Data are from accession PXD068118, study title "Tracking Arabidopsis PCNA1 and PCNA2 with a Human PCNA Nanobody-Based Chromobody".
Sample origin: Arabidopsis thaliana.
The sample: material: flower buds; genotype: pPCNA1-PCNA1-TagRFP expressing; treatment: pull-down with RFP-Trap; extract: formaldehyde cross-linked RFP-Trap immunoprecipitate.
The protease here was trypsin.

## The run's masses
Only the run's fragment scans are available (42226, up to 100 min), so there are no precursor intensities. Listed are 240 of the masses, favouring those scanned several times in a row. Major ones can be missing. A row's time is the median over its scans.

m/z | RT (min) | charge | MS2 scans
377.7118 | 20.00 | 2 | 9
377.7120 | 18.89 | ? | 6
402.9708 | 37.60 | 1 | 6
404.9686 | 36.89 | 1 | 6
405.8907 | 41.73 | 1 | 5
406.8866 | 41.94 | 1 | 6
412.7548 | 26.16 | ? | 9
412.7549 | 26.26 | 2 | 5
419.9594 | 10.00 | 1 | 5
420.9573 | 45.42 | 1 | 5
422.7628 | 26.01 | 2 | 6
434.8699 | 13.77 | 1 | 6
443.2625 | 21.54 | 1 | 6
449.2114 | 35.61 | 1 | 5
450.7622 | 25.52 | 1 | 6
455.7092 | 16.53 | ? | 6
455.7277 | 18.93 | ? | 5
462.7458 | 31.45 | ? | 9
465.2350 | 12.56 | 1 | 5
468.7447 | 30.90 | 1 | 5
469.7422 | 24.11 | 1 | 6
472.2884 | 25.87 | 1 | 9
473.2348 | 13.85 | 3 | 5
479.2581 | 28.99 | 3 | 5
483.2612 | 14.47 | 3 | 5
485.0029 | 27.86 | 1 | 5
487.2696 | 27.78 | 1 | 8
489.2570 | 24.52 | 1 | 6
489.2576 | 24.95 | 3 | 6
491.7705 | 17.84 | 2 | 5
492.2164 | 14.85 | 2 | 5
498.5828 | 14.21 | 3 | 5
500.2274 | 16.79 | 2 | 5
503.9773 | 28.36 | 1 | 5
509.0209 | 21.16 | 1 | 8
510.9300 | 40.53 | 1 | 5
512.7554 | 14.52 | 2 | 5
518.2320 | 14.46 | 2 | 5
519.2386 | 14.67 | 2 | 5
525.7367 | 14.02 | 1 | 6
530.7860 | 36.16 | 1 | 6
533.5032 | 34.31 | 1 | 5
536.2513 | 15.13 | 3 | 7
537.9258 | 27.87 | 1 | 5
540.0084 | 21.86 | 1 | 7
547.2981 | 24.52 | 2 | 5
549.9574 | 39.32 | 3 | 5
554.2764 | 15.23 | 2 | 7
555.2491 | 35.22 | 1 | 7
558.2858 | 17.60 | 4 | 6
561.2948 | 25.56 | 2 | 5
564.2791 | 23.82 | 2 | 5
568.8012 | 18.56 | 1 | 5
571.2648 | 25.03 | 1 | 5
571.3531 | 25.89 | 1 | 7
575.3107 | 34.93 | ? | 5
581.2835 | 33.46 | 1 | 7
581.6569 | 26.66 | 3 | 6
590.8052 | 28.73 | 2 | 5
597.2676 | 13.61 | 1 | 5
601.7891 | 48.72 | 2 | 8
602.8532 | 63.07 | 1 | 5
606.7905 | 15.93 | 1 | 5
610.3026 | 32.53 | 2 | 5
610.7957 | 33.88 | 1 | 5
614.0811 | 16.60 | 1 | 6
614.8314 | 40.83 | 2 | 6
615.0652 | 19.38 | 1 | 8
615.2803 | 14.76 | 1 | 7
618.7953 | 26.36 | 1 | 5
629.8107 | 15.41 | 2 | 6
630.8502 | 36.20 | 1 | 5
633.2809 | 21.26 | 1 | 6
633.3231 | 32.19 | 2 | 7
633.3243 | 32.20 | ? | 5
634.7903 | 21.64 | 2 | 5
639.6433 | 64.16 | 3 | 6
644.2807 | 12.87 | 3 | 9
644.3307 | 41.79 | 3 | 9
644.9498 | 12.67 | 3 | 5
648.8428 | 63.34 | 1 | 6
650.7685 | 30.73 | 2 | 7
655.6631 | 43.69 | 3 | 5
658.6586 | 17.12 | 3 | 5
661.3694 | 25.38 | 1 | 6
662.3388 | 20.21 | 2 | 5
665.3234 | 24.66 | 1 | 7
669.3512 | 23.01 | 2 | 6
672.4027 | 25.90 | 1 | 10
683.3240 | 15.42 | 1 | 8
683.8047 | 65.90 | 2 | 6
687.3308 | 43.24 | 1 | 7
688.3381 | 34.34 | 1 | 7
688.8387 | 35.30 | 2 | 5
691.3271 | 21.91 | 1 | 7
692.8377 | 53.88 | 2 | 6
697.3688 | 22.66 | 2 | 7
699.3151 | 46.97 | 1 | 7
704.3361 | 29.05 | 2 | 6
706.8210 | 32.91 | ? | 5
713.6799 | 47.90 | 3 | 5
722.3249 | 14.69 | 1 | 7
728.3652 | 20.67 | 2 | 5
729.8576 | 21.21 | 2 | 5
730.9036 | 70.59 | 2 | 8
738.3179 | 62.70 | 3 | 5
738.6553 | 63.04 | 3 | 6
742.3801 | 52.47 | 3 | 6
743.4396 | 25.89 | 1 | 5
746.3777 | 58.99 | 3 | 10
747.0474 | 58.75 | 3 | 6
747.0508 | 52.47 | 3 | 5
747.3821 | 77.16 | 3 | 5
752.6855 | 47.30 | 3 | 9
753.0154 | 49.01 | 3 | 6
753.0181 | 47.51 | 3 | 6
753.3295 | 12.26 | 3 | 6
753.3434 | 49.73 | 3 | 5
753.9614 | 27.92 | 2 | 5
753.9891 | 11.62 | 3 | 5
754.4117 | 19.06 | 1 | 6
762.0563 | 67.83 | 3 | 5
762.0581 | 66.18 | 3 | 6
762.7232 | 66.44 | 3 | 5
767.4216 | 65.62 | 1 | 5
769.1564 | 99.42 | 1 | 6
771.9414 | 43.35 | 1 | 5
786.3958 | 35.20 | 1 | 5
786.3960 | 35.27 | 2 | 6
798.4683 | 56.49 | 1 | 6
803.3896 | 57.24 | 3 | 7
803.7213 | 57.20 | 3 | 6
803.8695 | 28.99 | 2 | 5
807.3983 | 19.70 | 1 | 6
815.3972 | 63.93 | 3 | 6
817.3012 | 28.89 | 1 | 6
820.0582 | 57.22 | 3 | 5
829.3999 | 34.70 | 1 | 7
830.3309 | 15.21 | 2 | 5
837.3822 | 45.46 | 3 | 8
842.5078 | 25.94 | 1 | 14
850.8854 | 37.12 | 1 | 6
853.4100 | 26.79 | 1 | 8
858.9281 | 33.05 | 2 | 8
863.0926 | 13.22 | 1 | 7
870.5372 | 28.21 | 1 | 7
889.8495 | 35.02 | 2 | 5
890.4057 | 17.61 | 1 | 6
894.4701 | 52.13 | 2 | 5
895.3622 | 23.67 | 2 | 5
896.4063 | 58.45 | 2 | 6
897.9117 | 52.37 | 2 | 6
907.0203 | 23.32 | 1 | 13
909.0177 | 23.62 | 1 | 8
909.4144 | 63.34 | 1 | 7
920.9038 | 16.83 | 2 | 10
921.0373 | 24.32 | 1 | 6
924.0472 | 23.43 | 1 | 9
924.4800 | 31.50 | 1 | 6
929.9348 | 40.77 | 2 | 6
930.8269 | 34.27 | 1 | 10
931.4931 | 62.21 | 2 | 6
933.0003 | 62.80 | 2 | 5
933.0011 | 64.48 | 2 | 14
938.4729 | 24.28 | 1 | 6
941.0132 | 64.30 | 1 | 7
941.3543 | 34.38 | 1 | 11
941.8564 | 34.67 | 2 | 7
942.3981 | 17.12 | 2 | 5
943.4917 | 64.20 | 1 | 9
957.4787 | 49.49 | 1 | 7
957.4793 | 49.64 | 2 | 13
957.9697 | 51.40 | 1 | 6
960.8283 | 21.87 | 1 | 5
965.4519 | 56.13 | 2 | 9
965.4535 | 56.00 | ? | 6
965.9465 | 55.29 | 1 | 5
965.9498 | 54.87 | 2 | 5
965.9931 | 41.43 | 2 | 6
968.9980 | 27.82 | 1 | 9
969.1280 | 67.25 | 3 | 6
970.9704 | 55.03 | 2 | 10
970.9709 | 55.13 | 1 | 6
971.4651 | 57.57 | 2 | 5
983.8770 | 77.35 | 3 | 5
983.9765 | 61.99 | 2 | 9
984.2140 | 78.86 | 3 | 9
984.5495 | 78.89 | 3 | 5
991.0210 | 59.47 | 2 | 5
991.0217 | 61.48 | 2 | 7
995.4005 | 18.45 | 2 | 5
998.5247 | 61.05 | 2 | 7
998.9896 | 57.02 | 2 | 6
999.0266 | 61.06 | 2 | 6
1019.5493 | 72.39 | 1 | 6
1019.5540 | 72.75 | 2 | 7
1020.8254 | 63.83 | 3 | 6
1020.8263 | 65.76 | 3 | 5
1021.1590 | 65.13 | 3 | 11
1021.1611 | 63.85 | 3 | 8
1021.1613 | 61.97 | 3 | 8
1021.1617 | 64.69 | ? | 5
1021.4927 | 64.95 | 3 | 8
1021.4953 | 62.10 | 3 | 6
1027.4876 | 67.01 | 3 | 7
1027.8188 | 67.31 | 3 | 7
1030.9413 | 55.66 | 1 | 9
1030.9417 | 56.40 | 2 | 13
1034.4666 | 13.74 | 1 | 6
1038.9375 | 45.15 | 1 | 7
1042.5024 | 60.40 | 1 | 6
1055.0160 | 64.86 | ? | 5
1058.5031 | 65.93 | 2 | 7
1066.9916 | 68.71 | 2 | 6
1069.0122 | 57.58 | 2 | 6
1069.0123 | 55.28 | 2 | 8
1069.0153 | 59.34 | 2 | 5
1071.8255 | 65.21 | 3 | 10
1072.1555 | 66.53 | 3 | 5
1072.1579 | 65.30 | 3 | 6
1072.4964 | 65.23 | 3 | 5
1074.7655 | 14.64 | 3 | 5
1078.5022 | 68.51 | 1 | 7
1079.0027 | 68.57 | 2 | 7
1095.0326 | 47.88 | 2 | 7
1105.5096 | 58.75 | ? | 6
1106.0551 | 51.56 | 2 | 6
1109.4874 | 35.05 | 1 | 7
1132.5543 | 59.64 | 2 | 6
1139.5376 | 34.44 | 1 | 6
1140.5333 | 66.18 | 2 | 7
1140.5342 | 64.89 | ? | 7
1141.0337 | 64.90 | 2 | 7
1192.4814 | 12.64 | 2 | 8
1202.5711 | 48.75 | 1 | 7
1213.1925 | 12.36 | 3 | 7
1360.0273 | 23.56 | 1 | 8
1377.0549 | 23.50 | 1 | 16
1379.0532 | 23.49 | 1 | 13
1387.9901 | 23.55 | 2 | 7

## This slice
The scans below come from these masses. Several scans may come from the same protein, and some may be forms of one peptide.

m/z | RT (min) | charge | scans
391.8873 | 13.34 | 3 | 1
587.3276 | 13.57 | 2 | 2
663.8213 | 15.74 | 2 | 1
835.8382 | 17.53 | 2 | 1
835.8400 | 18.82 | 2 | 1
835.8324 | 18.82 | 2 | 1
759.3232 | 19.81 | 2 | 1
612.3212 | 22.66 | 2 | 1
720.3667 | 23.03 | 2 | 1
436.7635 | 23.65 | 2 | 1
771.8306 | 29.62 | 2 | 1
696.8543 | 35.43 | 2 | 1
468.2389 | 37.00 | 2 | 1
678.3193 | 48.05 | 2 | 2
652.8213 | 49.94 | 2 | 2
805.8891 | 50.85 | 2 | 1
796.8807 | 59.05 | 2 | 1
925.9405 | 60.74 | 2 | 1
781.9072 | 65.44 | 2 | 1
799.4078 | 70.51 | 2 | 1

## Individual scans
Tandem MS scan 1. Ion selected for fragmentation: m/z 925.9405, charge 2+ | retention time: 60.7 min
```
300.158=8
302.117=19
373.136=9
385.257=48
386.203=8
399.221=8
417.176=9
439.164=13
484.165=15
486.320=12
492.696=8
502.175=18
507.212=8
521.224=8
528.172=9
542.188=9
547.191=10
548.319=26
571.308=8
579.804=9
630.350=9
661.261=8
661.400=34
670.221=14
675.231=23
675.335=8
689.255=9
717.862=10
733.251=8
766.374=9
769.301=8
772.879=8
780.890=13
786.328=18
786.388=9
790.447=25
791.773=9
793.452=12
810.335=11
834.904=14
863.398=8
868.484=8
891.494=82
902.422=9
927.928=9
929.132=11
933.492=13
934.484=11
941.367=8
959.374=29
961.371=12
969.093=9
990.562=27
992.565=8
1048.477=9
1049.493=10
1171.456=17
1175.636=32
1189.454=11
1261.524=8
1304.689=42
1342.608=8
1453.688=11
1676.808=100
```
Assigned peaks:
y3 +IPR: 385.26
y4 +Y: 548.32
y5 +L: 661.40
y6 +E: 790.45
y7 +T: 891.49
y8 +V: 990.56
y10 +GQ: 1175.64
y11 +E: 1304.69
b6: 733.25
y10-NH3++: 579.80
int(NEE): 373.14
int(GQVT): 386.20
Interpretation: (fo)-M(ox)QNEEGQVTELYIPR - 0.85

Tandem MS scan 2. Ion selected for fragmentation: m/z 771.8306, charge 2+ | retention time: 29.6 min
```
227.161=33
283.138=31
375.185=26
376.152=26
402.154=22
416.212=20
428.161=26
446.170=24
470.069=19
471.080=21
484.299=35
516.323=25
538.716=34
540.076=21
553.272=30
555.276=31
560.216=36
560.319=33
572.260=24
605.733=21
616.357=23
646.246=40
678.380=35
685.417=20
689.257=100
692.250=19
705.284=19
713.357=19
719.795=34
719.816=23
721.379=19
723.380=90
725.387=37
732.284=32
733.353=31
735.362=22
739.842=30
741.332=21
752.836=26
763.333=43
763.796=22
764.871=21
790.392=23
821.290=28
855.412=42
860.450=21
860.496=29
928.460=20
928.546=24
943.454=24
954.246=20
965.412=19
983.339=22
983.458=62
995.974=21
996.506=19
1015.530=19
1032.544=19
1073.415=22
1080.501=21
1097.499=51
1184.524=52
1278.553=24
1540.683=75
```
Assigned peaks:
y5: 560.32
y6 +Y: 723.38
y8 +EM: 983.46
y9 +N: 1097.50
y10 +S: 1184.52
b5: 446.17
b6 +N: 560.22
b7 +E: 689.26
b5-H2O: 428.16
precursor-NH3++: 763.33
Interpretation: (+26)-SGGMSNEMYNTVAR - 0.35

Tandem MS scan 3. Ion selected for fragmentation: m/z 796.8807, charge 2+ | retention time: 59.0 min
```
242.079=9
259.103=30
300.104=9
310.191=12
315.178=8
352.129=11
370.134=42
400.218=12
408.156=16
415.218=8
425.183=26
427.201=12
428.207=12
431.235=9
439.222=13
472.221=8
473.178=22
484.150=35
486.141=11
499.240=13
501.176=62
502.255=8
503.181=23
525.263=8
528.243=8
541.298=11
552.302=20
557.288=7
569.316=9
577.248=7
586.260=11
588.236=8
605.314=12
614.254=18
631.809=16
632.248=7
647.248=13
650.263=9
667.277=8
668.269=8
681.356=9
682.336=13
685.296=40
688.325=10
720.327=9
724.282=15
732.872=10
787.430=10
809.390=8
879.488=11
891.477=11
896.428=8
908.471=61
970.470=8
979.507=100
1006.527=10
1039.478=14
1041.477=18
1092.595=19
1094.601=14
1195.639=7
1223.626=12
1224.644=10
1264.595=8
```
Assigned peaks:
y3 +YEK: 439.22
y4 +I: 552.30
y5 +E: 681.36
y7 +IN: 908.47
y8 +A: 979.51
y9 +L: 1092.60
y10 +M: 1223.63
b3 +SNG: 259.10
b4 +Q(-nh3): 370.13
b5 +M: 501.18
b6 +L: 614.25
b7 +A: 685.30
b10 +INE: 1041.48
b3-NH3: 242.08
b4-H2O: 352.13
b5-NH3: 484.15
b7-H2O: 667.28
b7-NH3: 668.27
a5: 473.18
a6: 586.26
int(Q(-nh3)MLA): 427.20
Interpretation: SNGQ(-nh3)MLAINEIYEK - 0.45; alternatively SN(-nh3)GQMLAINEIYEK - 0.30
Localization is not certain.

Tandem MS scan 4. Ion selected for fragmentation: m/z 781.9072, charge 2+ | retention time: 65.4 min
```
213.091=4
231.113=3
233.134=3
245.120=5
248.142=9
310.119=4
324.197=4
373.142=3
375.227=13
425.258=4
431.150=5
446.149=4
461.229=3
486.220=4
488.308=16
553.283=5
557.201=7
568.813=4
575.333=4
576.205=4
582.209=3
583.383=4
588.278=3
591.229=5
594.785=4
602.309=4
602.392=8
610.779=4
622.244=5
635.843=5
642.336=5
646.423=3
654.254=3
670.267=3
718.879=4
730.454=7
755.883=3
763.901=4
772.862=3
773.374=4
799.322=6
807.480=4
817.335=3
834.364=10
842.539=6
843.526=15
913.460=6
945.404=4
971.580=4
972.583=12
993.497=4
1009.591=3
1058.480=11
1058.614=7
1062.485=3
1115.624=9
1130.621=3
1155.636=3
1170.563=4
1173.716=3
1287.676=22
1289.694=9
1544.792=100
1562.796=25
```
Assigned peaks:
y3 +LDK: 375.23
y4 +I: 488.31
y7 +LQL: 842.54
y8 +E: 971.58
y9 +S: 1058.61
y10 +G: 1115.62
y12 +N(deam)G: 1287.68
b8: 834.36
y5-H2O: 583.38
y11-NH3: 1155.64
b4-NH3: 431.15
b8-NH3: 817.34
b9-NH3: 945.40
b10-NH3: 1058.48
b11-H2O: 1170.56
a2: 248.14
Interpretation: QFN(deam)GGSELQLILDK - 0.95

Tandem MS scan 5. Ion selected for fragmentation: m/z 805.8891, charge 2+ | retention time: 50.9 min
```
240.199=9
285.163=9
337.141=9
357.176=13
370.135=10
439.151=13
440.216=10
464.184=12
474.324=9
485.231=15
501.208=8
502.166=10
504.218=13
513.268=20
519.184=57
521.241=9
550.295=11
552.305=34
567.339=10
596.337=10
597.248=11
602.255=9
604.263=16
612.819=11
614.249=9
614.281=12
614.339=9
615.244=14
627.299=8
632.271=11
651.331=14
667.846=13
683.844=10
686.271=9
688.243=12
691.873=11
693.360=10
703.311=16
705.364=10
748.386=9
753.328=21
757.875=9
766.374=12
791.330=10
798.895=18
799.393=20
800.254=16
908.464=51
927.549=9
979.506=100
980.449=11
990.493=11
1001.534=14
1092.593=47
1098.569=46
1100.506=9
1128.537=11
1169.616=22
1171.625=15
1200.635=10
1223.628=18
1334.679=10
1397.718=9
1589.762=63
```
Assigned peaks:
y4: 552.31
y7 +INE: 908.46
y8 +A: 979.51
y9 +L: 1092.59
y10 +M: 1223.63
b5: 519.18
b6 +L: 632.27
b7 +A: 703.31
y11-NH3: 1334.68
y11-NH3++: 667.85
b4-H2O: 370.14
b5-NH3: 502.17
b6-H2O: 614.25
b6-NH3: 615.24
b7-NH3: 686.27
int(INE): 357.18
Interpretation: SN(deam)GQMLAINEIYEK - 0.85

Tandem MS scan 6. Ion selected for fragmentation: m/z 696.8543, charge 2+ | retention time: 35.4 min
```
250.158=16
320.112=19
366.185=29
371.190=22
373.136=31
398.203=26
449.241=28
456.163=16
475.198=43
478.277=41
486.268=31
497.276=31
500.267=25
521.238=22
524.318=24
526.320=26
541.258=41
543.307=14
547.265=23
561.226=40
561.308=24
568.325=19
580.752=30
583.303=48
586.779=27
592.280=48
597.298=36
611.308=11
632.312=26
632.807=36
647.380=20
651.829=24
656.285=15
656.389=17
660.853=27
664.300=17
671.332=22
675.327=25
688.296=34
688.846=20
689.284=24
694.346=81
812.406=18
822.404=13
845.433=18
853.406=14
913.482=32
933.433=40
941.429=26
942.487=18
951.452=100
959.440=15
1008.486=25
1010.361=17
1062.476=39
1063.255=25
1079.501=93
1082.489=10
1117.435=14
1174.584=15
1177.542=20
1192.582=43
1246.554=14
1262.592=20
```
Assigned peaks:
y4: 478.28
y6 +ES: 694.35
y7 +Q: 822.40
y8 +E: 951.45
y9 +Q: 1079.50
y10 +I: 1192.58
y8-H2O: 933.43
y9-NH3: 1062.48
y10-H2O: 1174.58
Interpretation: SIIQEQESIMSK - 0.99

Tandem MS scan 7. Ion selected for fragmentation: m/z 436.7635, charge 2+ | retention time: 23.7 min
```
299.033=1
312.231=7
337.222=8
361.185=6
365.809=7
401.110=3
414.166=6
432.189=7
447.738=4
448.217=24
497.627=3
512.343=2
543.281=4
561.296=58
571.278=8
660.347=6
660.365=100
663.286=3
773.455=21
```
Assigned peaks:
y3 +WDK: 448.22
y4 +L: 561.30
y5 +V: 660.37
b3 +LVV: 312.23
Interpretation: LVVLWDK - 0.80

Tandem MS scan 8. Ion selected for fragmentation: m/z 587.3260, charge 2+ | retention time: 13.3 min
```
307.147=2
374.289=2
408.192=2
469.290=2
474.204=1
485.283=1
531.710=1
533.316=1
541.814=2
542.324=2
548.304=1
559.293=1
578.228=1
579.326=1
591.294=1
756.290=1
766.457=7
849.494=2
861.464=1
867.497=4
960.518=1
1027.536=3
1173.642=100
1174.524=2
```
Assigned peaks:
y2 +C(cam)K: 307.15
y3 +T: 408.19
y7: 861.46
y8 +V: 960.52
b5: 469.29
b8 +PTV: 766.46
b9 +T: 867.50
b10 +C(cam): 1027.54
b9-H2O: 849.49
precursor: 1173.64
Interpretation: GGVVRPTVTC(cam)K - 0.99

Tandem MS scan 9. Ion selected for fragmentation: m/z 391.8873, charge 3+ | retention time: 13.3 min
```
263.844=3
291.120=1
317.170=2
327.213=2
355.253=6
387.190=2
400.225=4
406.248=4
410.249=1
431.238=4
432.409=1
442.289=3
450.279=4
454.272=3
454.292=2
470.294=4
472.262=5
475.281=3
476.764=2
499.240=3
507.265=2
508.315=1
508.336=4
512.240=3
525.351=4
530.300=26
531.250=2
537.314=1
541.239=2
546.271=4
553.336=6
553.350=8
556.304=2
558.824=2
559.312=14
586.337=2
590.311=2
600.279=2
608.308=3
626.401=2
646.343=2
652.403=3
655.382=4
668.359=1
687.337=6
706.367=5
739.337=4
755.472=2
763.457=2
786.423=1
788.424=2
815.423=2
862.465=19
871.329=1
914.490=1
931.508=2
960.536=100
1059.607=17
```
Assigned peaks:
y4: 507.27
y5 +T: 608.31
y7++ +RP: 431.24
y8 +V: 960.54
y9 +V: 1059.61
y9++: 530.30
y10++ +G: 558.82
y8-NH3++: 472.26
Interpretation: GGVVRPTVTC(cam)K - 0.85

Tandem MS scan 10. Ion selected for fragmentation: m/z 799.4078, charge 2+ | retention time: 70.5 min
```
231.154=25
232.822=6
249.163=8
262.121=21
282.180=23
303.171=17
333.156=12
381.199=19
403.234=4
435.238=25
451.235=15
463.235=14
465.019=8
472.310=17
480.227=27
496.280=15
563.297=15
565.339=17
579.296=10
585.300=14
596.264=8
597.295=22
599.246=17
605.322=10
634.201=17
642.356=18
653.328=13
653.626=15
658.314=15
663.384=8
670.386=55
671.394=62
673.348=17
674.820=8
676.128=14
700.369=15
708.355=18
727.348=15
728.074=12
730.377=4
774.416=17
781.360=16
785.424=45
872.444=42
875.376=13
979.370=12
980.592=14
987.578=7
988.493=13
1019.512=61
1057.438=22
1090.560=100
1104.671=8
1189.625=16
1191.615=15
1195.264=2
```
Assigned peaks:
y3 +IDR: 403.23
y6 +PAV: 670.39
y7 +D: 785.42
y8 +S: 872.44
y9 +F: 1019.51
y10 +A: 1090.56
y11 +V: 1189.63
b3 +GFG: 262.12
b6 +FVA: 579.30
b7-H2O: 708.36
int(FGFV): 451.24
int(PAVID): 496.28
Interpretation: GFGFVAFSDPAVIDR - 0.99

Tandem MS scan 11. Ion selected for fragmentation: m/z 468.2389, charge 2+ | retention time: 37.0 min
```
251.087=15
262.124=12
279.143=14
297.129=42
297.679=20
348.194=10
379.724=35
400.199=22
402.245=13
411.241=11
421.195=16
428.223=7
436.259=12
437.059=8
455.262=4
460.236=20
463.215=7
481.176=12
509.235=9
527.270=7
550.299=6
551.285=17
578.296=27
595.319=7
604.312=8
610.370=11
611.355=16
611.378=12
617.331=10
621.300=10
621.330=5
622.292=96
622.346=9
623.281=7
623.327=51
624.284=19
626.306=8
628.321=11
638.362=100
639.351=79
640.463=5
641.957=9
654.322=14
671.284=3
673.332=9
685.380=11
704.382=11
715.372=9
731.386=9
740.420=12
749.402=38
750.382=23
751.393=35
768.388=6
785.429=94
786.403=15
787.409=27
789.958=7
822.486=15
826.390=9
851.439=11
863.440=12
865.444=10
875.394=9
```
Assigned peaks:
y2 +FM: 297.13
y5 +PN(deam)L: 622.29
y6 +K: 750.38
b4: 411.24
b6 +N(deam)L: 639.35
b7 +F: 786.40
b5-NH3: 509.24
b6-H2O: 621.33
a6: 611.36
Interpretation: ANKPN(deam)LFM - 0.60; alternatively ANKPNLFM via the M+1 peak - 0.25; alternatively AN(deam)KPNLFM - 0.05

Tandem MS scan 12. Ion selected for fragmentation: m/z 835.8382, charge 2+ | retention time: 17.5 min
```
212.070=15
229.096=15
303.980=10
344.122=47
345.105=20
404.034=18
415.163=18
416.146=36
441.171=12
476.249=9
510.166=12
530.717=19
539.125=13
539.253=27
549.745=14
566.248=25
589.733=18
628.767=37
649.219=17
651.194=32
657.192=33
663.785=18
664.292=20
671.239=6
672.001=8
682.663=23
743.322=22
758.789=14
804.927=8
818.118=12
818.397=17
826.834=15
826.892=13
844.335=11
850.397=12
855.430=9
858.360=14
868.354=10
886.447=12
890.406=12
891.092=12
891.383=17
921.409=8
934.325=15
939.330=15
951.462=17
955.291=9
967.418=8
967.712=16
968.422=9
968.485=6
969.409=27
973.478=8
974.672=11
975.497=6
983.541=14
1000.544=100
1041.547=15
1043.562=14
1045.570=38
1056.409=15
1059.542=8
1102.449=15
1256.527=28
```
Assigned peaks:
y5: 539.25
y8 +N(deam)GF: 858.36
y10 +N(deam)E: 1102.45
y12 +PG: 1256.53
y12++: 628.77
y13++ +A: 664.29
b2 +NN: 229.10
b3 +D: 344.12
b4 +A: 415.16
y9-H2O: 969.41
b2-NH3: 212.07
precursor-H2O++: 826.83
Interpretation: NNDAPGN(deam)EN(deam)GFSGGYR - 0.60

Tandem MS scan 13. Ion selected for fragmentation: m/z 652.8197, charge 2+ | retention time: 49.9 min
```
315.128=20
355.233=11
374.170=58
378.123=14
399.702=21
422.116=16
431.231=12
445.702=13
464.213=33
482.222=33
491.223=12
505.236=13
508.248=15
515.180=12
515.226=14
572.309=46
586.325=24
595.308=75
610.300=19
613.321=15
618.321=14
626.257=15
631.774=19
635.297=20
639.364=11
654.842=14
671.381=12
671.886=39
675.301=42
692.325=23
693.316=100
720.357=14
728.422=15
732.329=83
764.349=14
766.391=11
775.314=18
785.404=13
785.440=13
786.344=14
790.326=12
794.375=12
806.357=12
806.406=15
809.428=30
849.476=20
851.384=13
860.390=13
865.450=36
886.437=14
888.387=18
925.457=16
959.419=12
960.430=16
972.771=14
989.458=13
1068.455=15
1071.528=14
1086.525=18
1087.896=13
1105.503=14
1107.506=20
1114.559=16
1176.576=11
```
Assigned peaks:
y4: 491.22
y7 +PGS: 732.33
y10 +PFE: 1105.50
b5: 572.31
b10: 1086.53
Interpretation: VVPFEPGSC(cam)LAQ via the M+1 peak - 0.55

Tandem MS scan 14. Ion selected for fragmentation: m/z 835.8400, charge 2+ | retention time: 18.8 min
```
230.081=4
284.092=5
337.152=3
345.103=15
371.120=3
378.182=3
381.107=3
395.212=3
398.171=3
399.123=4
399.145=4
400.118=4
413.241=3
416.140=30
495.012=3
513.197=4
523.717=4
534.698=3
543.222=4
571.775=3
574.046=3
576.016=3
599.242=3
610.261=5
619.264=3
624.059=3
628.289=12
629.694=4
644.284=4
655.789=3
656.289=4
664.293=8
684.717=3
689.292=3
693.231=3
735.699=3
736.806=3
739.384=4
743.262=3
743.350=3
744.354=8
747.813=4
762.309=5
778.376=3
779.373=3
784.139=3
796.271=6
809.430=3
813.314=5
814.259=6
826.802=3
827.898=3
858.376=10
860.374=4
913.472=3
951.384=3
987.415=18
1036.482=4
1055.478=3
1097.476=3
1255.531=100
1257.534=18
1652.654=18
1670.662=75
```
Assigned peaks:
y7: 743.35
y8 +N(deam): 858.38
y9 +E: 987.42
y12 +PGN: 1255.53
b2 +NN(deam): 230.08
b3 +D: 345.10
b4 +A: 416.14
b5 +P: 513.20
b8 +GNE: 813.31
y3-NH3: 378.18
y12-H2O++: 619.26
b8-NH3: 796.27
precursor: 1670.66
int(PGNE): 398.17
Interpretation: NN(deam)DAPGNEN(deam)GFSGGYR - 0.65; alternatively N(deam)NDAPGNEN(deam)GFSGGYR - 0.20
Localization is not certain.

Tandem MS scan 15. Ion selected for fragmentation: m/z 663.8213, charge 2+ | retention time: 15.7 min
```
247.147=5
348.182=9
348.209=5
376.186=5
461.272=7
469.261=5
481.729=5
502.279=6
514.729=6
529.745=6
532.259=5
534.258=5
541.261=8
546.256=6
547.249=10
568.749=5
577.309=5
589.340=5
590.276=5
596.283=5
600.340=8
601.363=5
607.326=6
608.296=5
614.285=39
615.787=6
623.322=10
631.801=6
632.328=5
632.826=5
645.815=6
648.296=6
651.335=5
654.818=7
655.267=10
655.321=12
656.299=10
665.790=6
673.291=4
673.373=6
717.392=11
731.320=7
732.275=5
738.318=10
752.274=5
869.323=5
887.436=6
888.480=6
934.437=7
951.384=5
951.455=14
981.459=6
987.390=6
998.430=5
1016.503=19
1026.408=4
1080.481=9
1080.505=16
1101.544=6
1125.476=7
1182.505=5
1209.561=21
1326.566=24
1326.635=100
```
Assigned peaks:
y3 +SNK: 348.18
y4 +L: 461.27
y5 +Q: 589.34
y6 +Q: 717.39
y8 +SM(ox): 951.46
y9 +E: 1080.51
y10++ +F: 614.29
b2 +VF: 247.15
b3 +E: 376.19
b6 +SM(ox)Q: 738.32
y8-NH3: 934.44
y9-CH4SO: 1016.50
y10-H2O: 1209.56
b5-CH4SO: 546.26
precursor-H2O++: 654.82
precursor-NH3++: 655.32
precursor: 1326.64
Interpretation: VFESM(ox)QQLSNK - 0.99

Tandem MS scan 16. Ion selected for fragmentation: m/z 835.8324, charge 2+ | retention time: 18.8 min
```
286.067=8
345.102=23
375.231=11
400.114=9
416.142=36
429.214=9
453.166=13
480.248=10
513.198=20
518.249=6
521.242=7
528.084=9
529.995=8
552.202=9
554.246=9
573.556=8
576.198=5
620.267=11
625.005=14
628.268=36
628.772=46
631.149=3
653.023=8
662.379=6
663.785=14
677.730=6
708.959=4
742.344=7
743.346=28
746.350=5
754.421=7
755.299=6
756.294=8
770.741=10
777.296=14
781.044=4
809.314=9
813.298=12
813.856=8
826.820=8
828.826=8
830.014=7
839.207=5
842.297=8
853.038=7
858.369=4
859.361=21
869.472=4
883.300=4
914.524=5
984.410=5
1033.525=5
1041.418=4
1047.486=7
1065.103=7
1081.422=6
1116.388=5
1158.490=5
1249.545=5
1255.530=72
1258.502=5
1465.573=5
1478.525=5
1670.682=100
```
Assigned peaks:
y7: 743.35
y8 +N(deam): 858.37
y11 +GNE: 1158.49
y12 +P: 1255.53
y12++: 628.27
y13++ +A: 663.79
b3 +NN(deam)D: 345.10
b4 +A: 416.14
b5 +P: 513.20
b8 +GNE: 813.30
y5-H2O: 521.24
b6-H2O: 552.20
b15-H2O: 1478.53
precursor-H2O++: 826.82
y12++ isotope: 628.77
Interpretation: NN(deam)DAPGNEN(deam)GFSGGYR - 0.30; alternatively N(deam)NDAPGNEN(deam)GFSGGYR - 0.30
Localization is not certain.

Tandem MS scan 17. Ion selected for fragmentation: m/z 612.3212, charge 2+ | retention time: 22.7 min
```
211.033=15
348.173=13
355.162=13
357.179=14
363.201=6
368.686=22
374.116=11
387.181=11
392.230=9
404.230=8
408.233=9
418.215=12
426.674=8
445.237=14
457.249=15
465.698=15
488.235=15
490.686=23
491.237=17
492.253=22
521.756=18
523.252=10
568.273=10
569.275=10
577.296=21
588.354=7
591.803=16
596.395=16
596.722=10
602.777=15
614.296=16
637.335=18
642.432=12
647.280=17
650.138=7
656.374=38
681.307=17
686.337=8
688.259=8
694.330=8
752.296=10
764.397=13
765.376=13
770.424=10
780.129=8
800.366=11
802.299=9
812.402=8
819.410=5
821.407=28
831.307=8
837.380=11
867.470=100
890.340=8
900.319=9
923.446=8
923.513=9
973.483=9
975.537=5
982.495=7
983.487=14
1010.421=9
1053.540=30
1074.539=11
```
Assigned peaks:
y6: 656.37
y7 +N: 770.42
y8 +P: 867.47
y9 +D: 982.50
y10 +A: 1053.54
b4: 357.18
b6 +PN: 568.27
b8 +PV: 764.40
Interpretation: AVADPNPVIDGR - 0.99

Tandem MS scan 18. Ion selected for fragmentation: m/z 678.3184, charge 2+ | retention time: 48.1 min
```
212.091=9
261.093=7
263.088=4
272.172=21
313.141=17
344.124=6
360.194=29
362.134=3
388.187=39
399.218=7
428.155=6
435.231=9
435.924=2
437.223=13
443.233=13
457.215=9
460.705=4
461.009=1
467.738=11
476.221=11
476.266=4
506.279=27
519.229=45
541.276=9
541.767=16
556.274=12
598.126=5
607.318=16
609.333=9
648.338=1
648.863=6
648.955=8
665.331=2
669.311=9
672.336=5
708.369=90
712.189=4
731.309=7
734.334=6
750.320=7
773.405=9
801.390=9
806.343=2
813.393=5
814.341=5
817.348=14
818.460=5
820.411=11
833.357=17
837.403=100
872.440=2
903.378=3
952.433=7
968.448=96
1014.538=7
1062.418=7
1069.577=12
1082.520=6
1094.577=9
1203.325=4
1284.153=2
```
Assigned peaks:
y2 +PR: 272.17
y3 +Y: 435.23
y4 +A: 506.28
y5 +T: 607.32
y6 +T: 708.37
y7 +E: 837.40
y8 +M: 968.45
y9++ +I: 541.28
b3 +(pyro)-QYI: 388.19
b4 +M: 519.23
y8-NH3++: 476.22
b6-H2O: 731.31
b8-H2O: 903.38
a3: 360.19
precursor-H2O++: 669.31
int(ME): 261.09
Interpretation: (pyro)-QYIMETTAYPR - 0.99

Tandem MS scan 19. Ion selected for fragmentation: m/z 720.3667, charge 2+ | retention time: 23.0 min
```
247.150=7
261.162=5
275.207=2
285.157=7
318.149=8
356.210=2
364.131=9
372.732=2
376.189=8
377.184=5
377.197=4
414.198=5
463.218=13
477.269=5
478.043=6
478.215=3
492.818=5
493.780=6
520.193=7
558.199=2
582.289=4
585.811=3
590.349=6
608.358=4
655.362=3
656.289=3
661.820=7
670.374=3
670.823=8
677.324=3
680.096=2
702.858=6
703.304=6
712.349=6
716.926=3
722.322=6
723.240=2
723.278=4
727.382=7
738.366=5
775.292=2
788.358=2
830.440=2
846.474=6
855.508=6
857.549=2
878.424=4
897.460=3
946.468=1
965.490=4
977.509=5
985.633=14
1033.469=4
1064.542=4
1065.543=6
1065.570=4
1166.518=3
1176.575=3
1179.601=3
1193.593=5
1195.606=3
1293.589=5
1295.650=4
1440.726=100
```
Compared with scan 15, the neutral mass is about 113.09 Da heavier. The peaks in common include that scan's b3. Shifted by that mass, divided by the ion's charge: that scan's y8 to 1064.54 (y9 here), y9 to 1193.59 (y10 here), y10++ to 670.82 (y11++ here).
Assigned peaks:
y2 +KK: 275.21
y4 +SN(deam): 477.27
y5 +L: 590.35
y7 +QQ: 846.47
y8 +M: 977.51
y9 +S: 1064.54
y10 +E: 1193.59
y11++ +F: 670.82
b3 +VFE: 376.19
b4 +S: 463.22
b6 +MQ: 722.32
b11: 1293.59
y10-NH3: 1176.58
y11-H2O++: 661.82
b9-NH3: 1033.47
Interpretation: VFESMQQLSN(deam)KK - 0.90

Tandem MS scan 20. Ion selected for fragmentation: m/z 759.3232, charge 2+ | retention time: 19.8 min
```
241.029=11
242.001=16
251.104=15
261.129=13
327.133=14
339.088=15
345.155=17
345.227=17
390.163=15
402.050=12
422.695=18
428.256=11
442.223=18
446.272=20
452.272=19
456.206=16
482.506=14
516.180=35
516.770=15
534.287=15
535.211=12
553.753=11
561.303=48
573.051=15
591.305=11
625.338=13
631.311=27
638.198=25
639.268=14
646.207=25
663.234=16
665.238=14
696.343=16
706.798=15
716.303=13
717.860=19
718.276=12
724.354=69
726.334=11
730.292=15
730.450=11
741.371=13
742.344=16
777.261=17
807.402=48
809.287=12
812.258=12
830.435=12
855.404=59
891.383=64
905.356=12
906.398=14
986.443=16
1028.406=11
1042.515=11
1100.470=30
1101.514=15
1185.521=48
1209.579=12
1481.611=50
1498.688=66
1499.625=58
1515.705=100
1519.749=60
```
Assigned peaks:
y3 +VAR: 345.23
y4 +T: 446.27
y5 +N(deam): 561.30
y6 +Y: 724.35
y7 +M: 855.40
y10 +SNE: 1185.52
b7: 663.23
y4-H2O: 428.26
y13-H2O++: 706.80
b6-H2O: 516.18
b7-NH3: 646.21
b8-NH3: 777.26
Interpretation: SGGMSNEMYN(deam)TVAR - 0.90

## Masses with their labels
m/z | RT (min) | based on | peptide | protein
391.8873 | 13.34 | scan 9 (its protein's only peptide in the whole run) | GGVVRPTVTC(cam)K | Glycine-rich protein (A0A5S9XUH5) (rests on one peptide)
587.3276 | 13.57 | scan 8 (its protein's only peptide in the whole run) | GGVVRPTVTC(cam)K | Glycine-rich protein (A0A5S9XUH5) (rests on one peptide)
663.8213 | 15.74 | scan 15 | VFESM(ox)QQLSNK | RGGC (or a close relative)
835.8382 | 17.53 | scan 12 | NNDAPGN(deam)EN(deam)GFSGGYR (uncertain) | RGGC, if the peptide is right
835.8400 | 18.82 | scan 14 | NN(deam)DAPGNEN(deam)GFSGGYR (site uncertain) | RGGC
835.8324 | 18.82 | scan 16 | NN(deam)DAPGNEN(deam)GFSGGYR (only a guess) | RGGC, if the peptide is right
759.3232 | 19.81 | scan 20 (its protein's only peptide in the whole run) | SGGMSNEMYN(deam)TVAR | ACLB-2 (rests on one peptide)
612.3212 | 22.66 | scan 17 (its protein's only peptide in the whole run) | AVADPNPVIDGR | F3F9.20 (Q9M9E6) (rests on one peptide)
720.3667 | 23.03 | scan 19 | VFESMQQLSN(deam)KK | RGGC (or a close relative)
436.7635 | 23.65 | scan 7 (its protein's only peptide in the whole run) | LVVLWDK (uncertain) | At5g48980 (or a close relative), if the peptide is right (rests on one peptide)
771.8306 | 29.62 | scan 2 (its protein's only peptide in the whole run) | (+26)-SGGMSNEMYNTVAR (only a guess) | ACLB-2, if the peptide is right (rests on one peptide)
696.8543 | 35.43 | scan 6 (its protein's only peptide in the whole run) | SIIQEQESIMSK | MSF19.7 (rests on one peptide)
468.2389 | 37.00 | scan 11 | ANKPN(deam)LFM (modification uncertain) | RPL18AB (or a close relative)
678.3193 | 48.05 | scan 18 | (pyro)-QYIMETTAYPR | TSM1
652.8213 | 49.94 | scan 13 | VVPFEPGSC(cam)LAQ via the M+1 peak (uncertain) | HEXO3, if the peptide is right
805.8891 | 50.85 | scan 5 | SN(deam)GQMLAINEIYEK | RPL18AB
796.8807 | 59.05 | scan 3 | SNGQ(-nh3)MLAINEIYEK (only a guess) | RPL18AB, if the peptide is right
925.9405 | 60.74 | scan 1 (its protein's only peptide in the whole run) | (fo)-M(ox)QNEEGQVTELYIPR | RPS21C (rests on one peptide)
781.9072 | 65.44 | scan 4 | QFN(deam)GGSELQLILDK | XTH4
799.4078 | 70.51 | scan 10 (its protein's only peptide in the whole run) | GFGFVAFSDPAVIDR | RBGD2 (rests on one peptide)

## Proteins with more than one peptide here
- Scans 5 and 11: 2 peptides of Large ribosomal subunit protein eL20y (RPL18AB, P51418). These scans cover residues 56-69 and 171-178 of its 178 residues. 1 of the peptides could also come from a close relative. Scan 3 may belong here too.
- Scans 14, 15 and 19: 3 peptides of RGG repeats nuclear RNA binding protein C (RGGC, Q9LVT8). These scans cover residues 89-104 and 261-272 of its 357 residues. 2 of the peptides could also come from a close relative. Scans 12 and 16 may belong here too.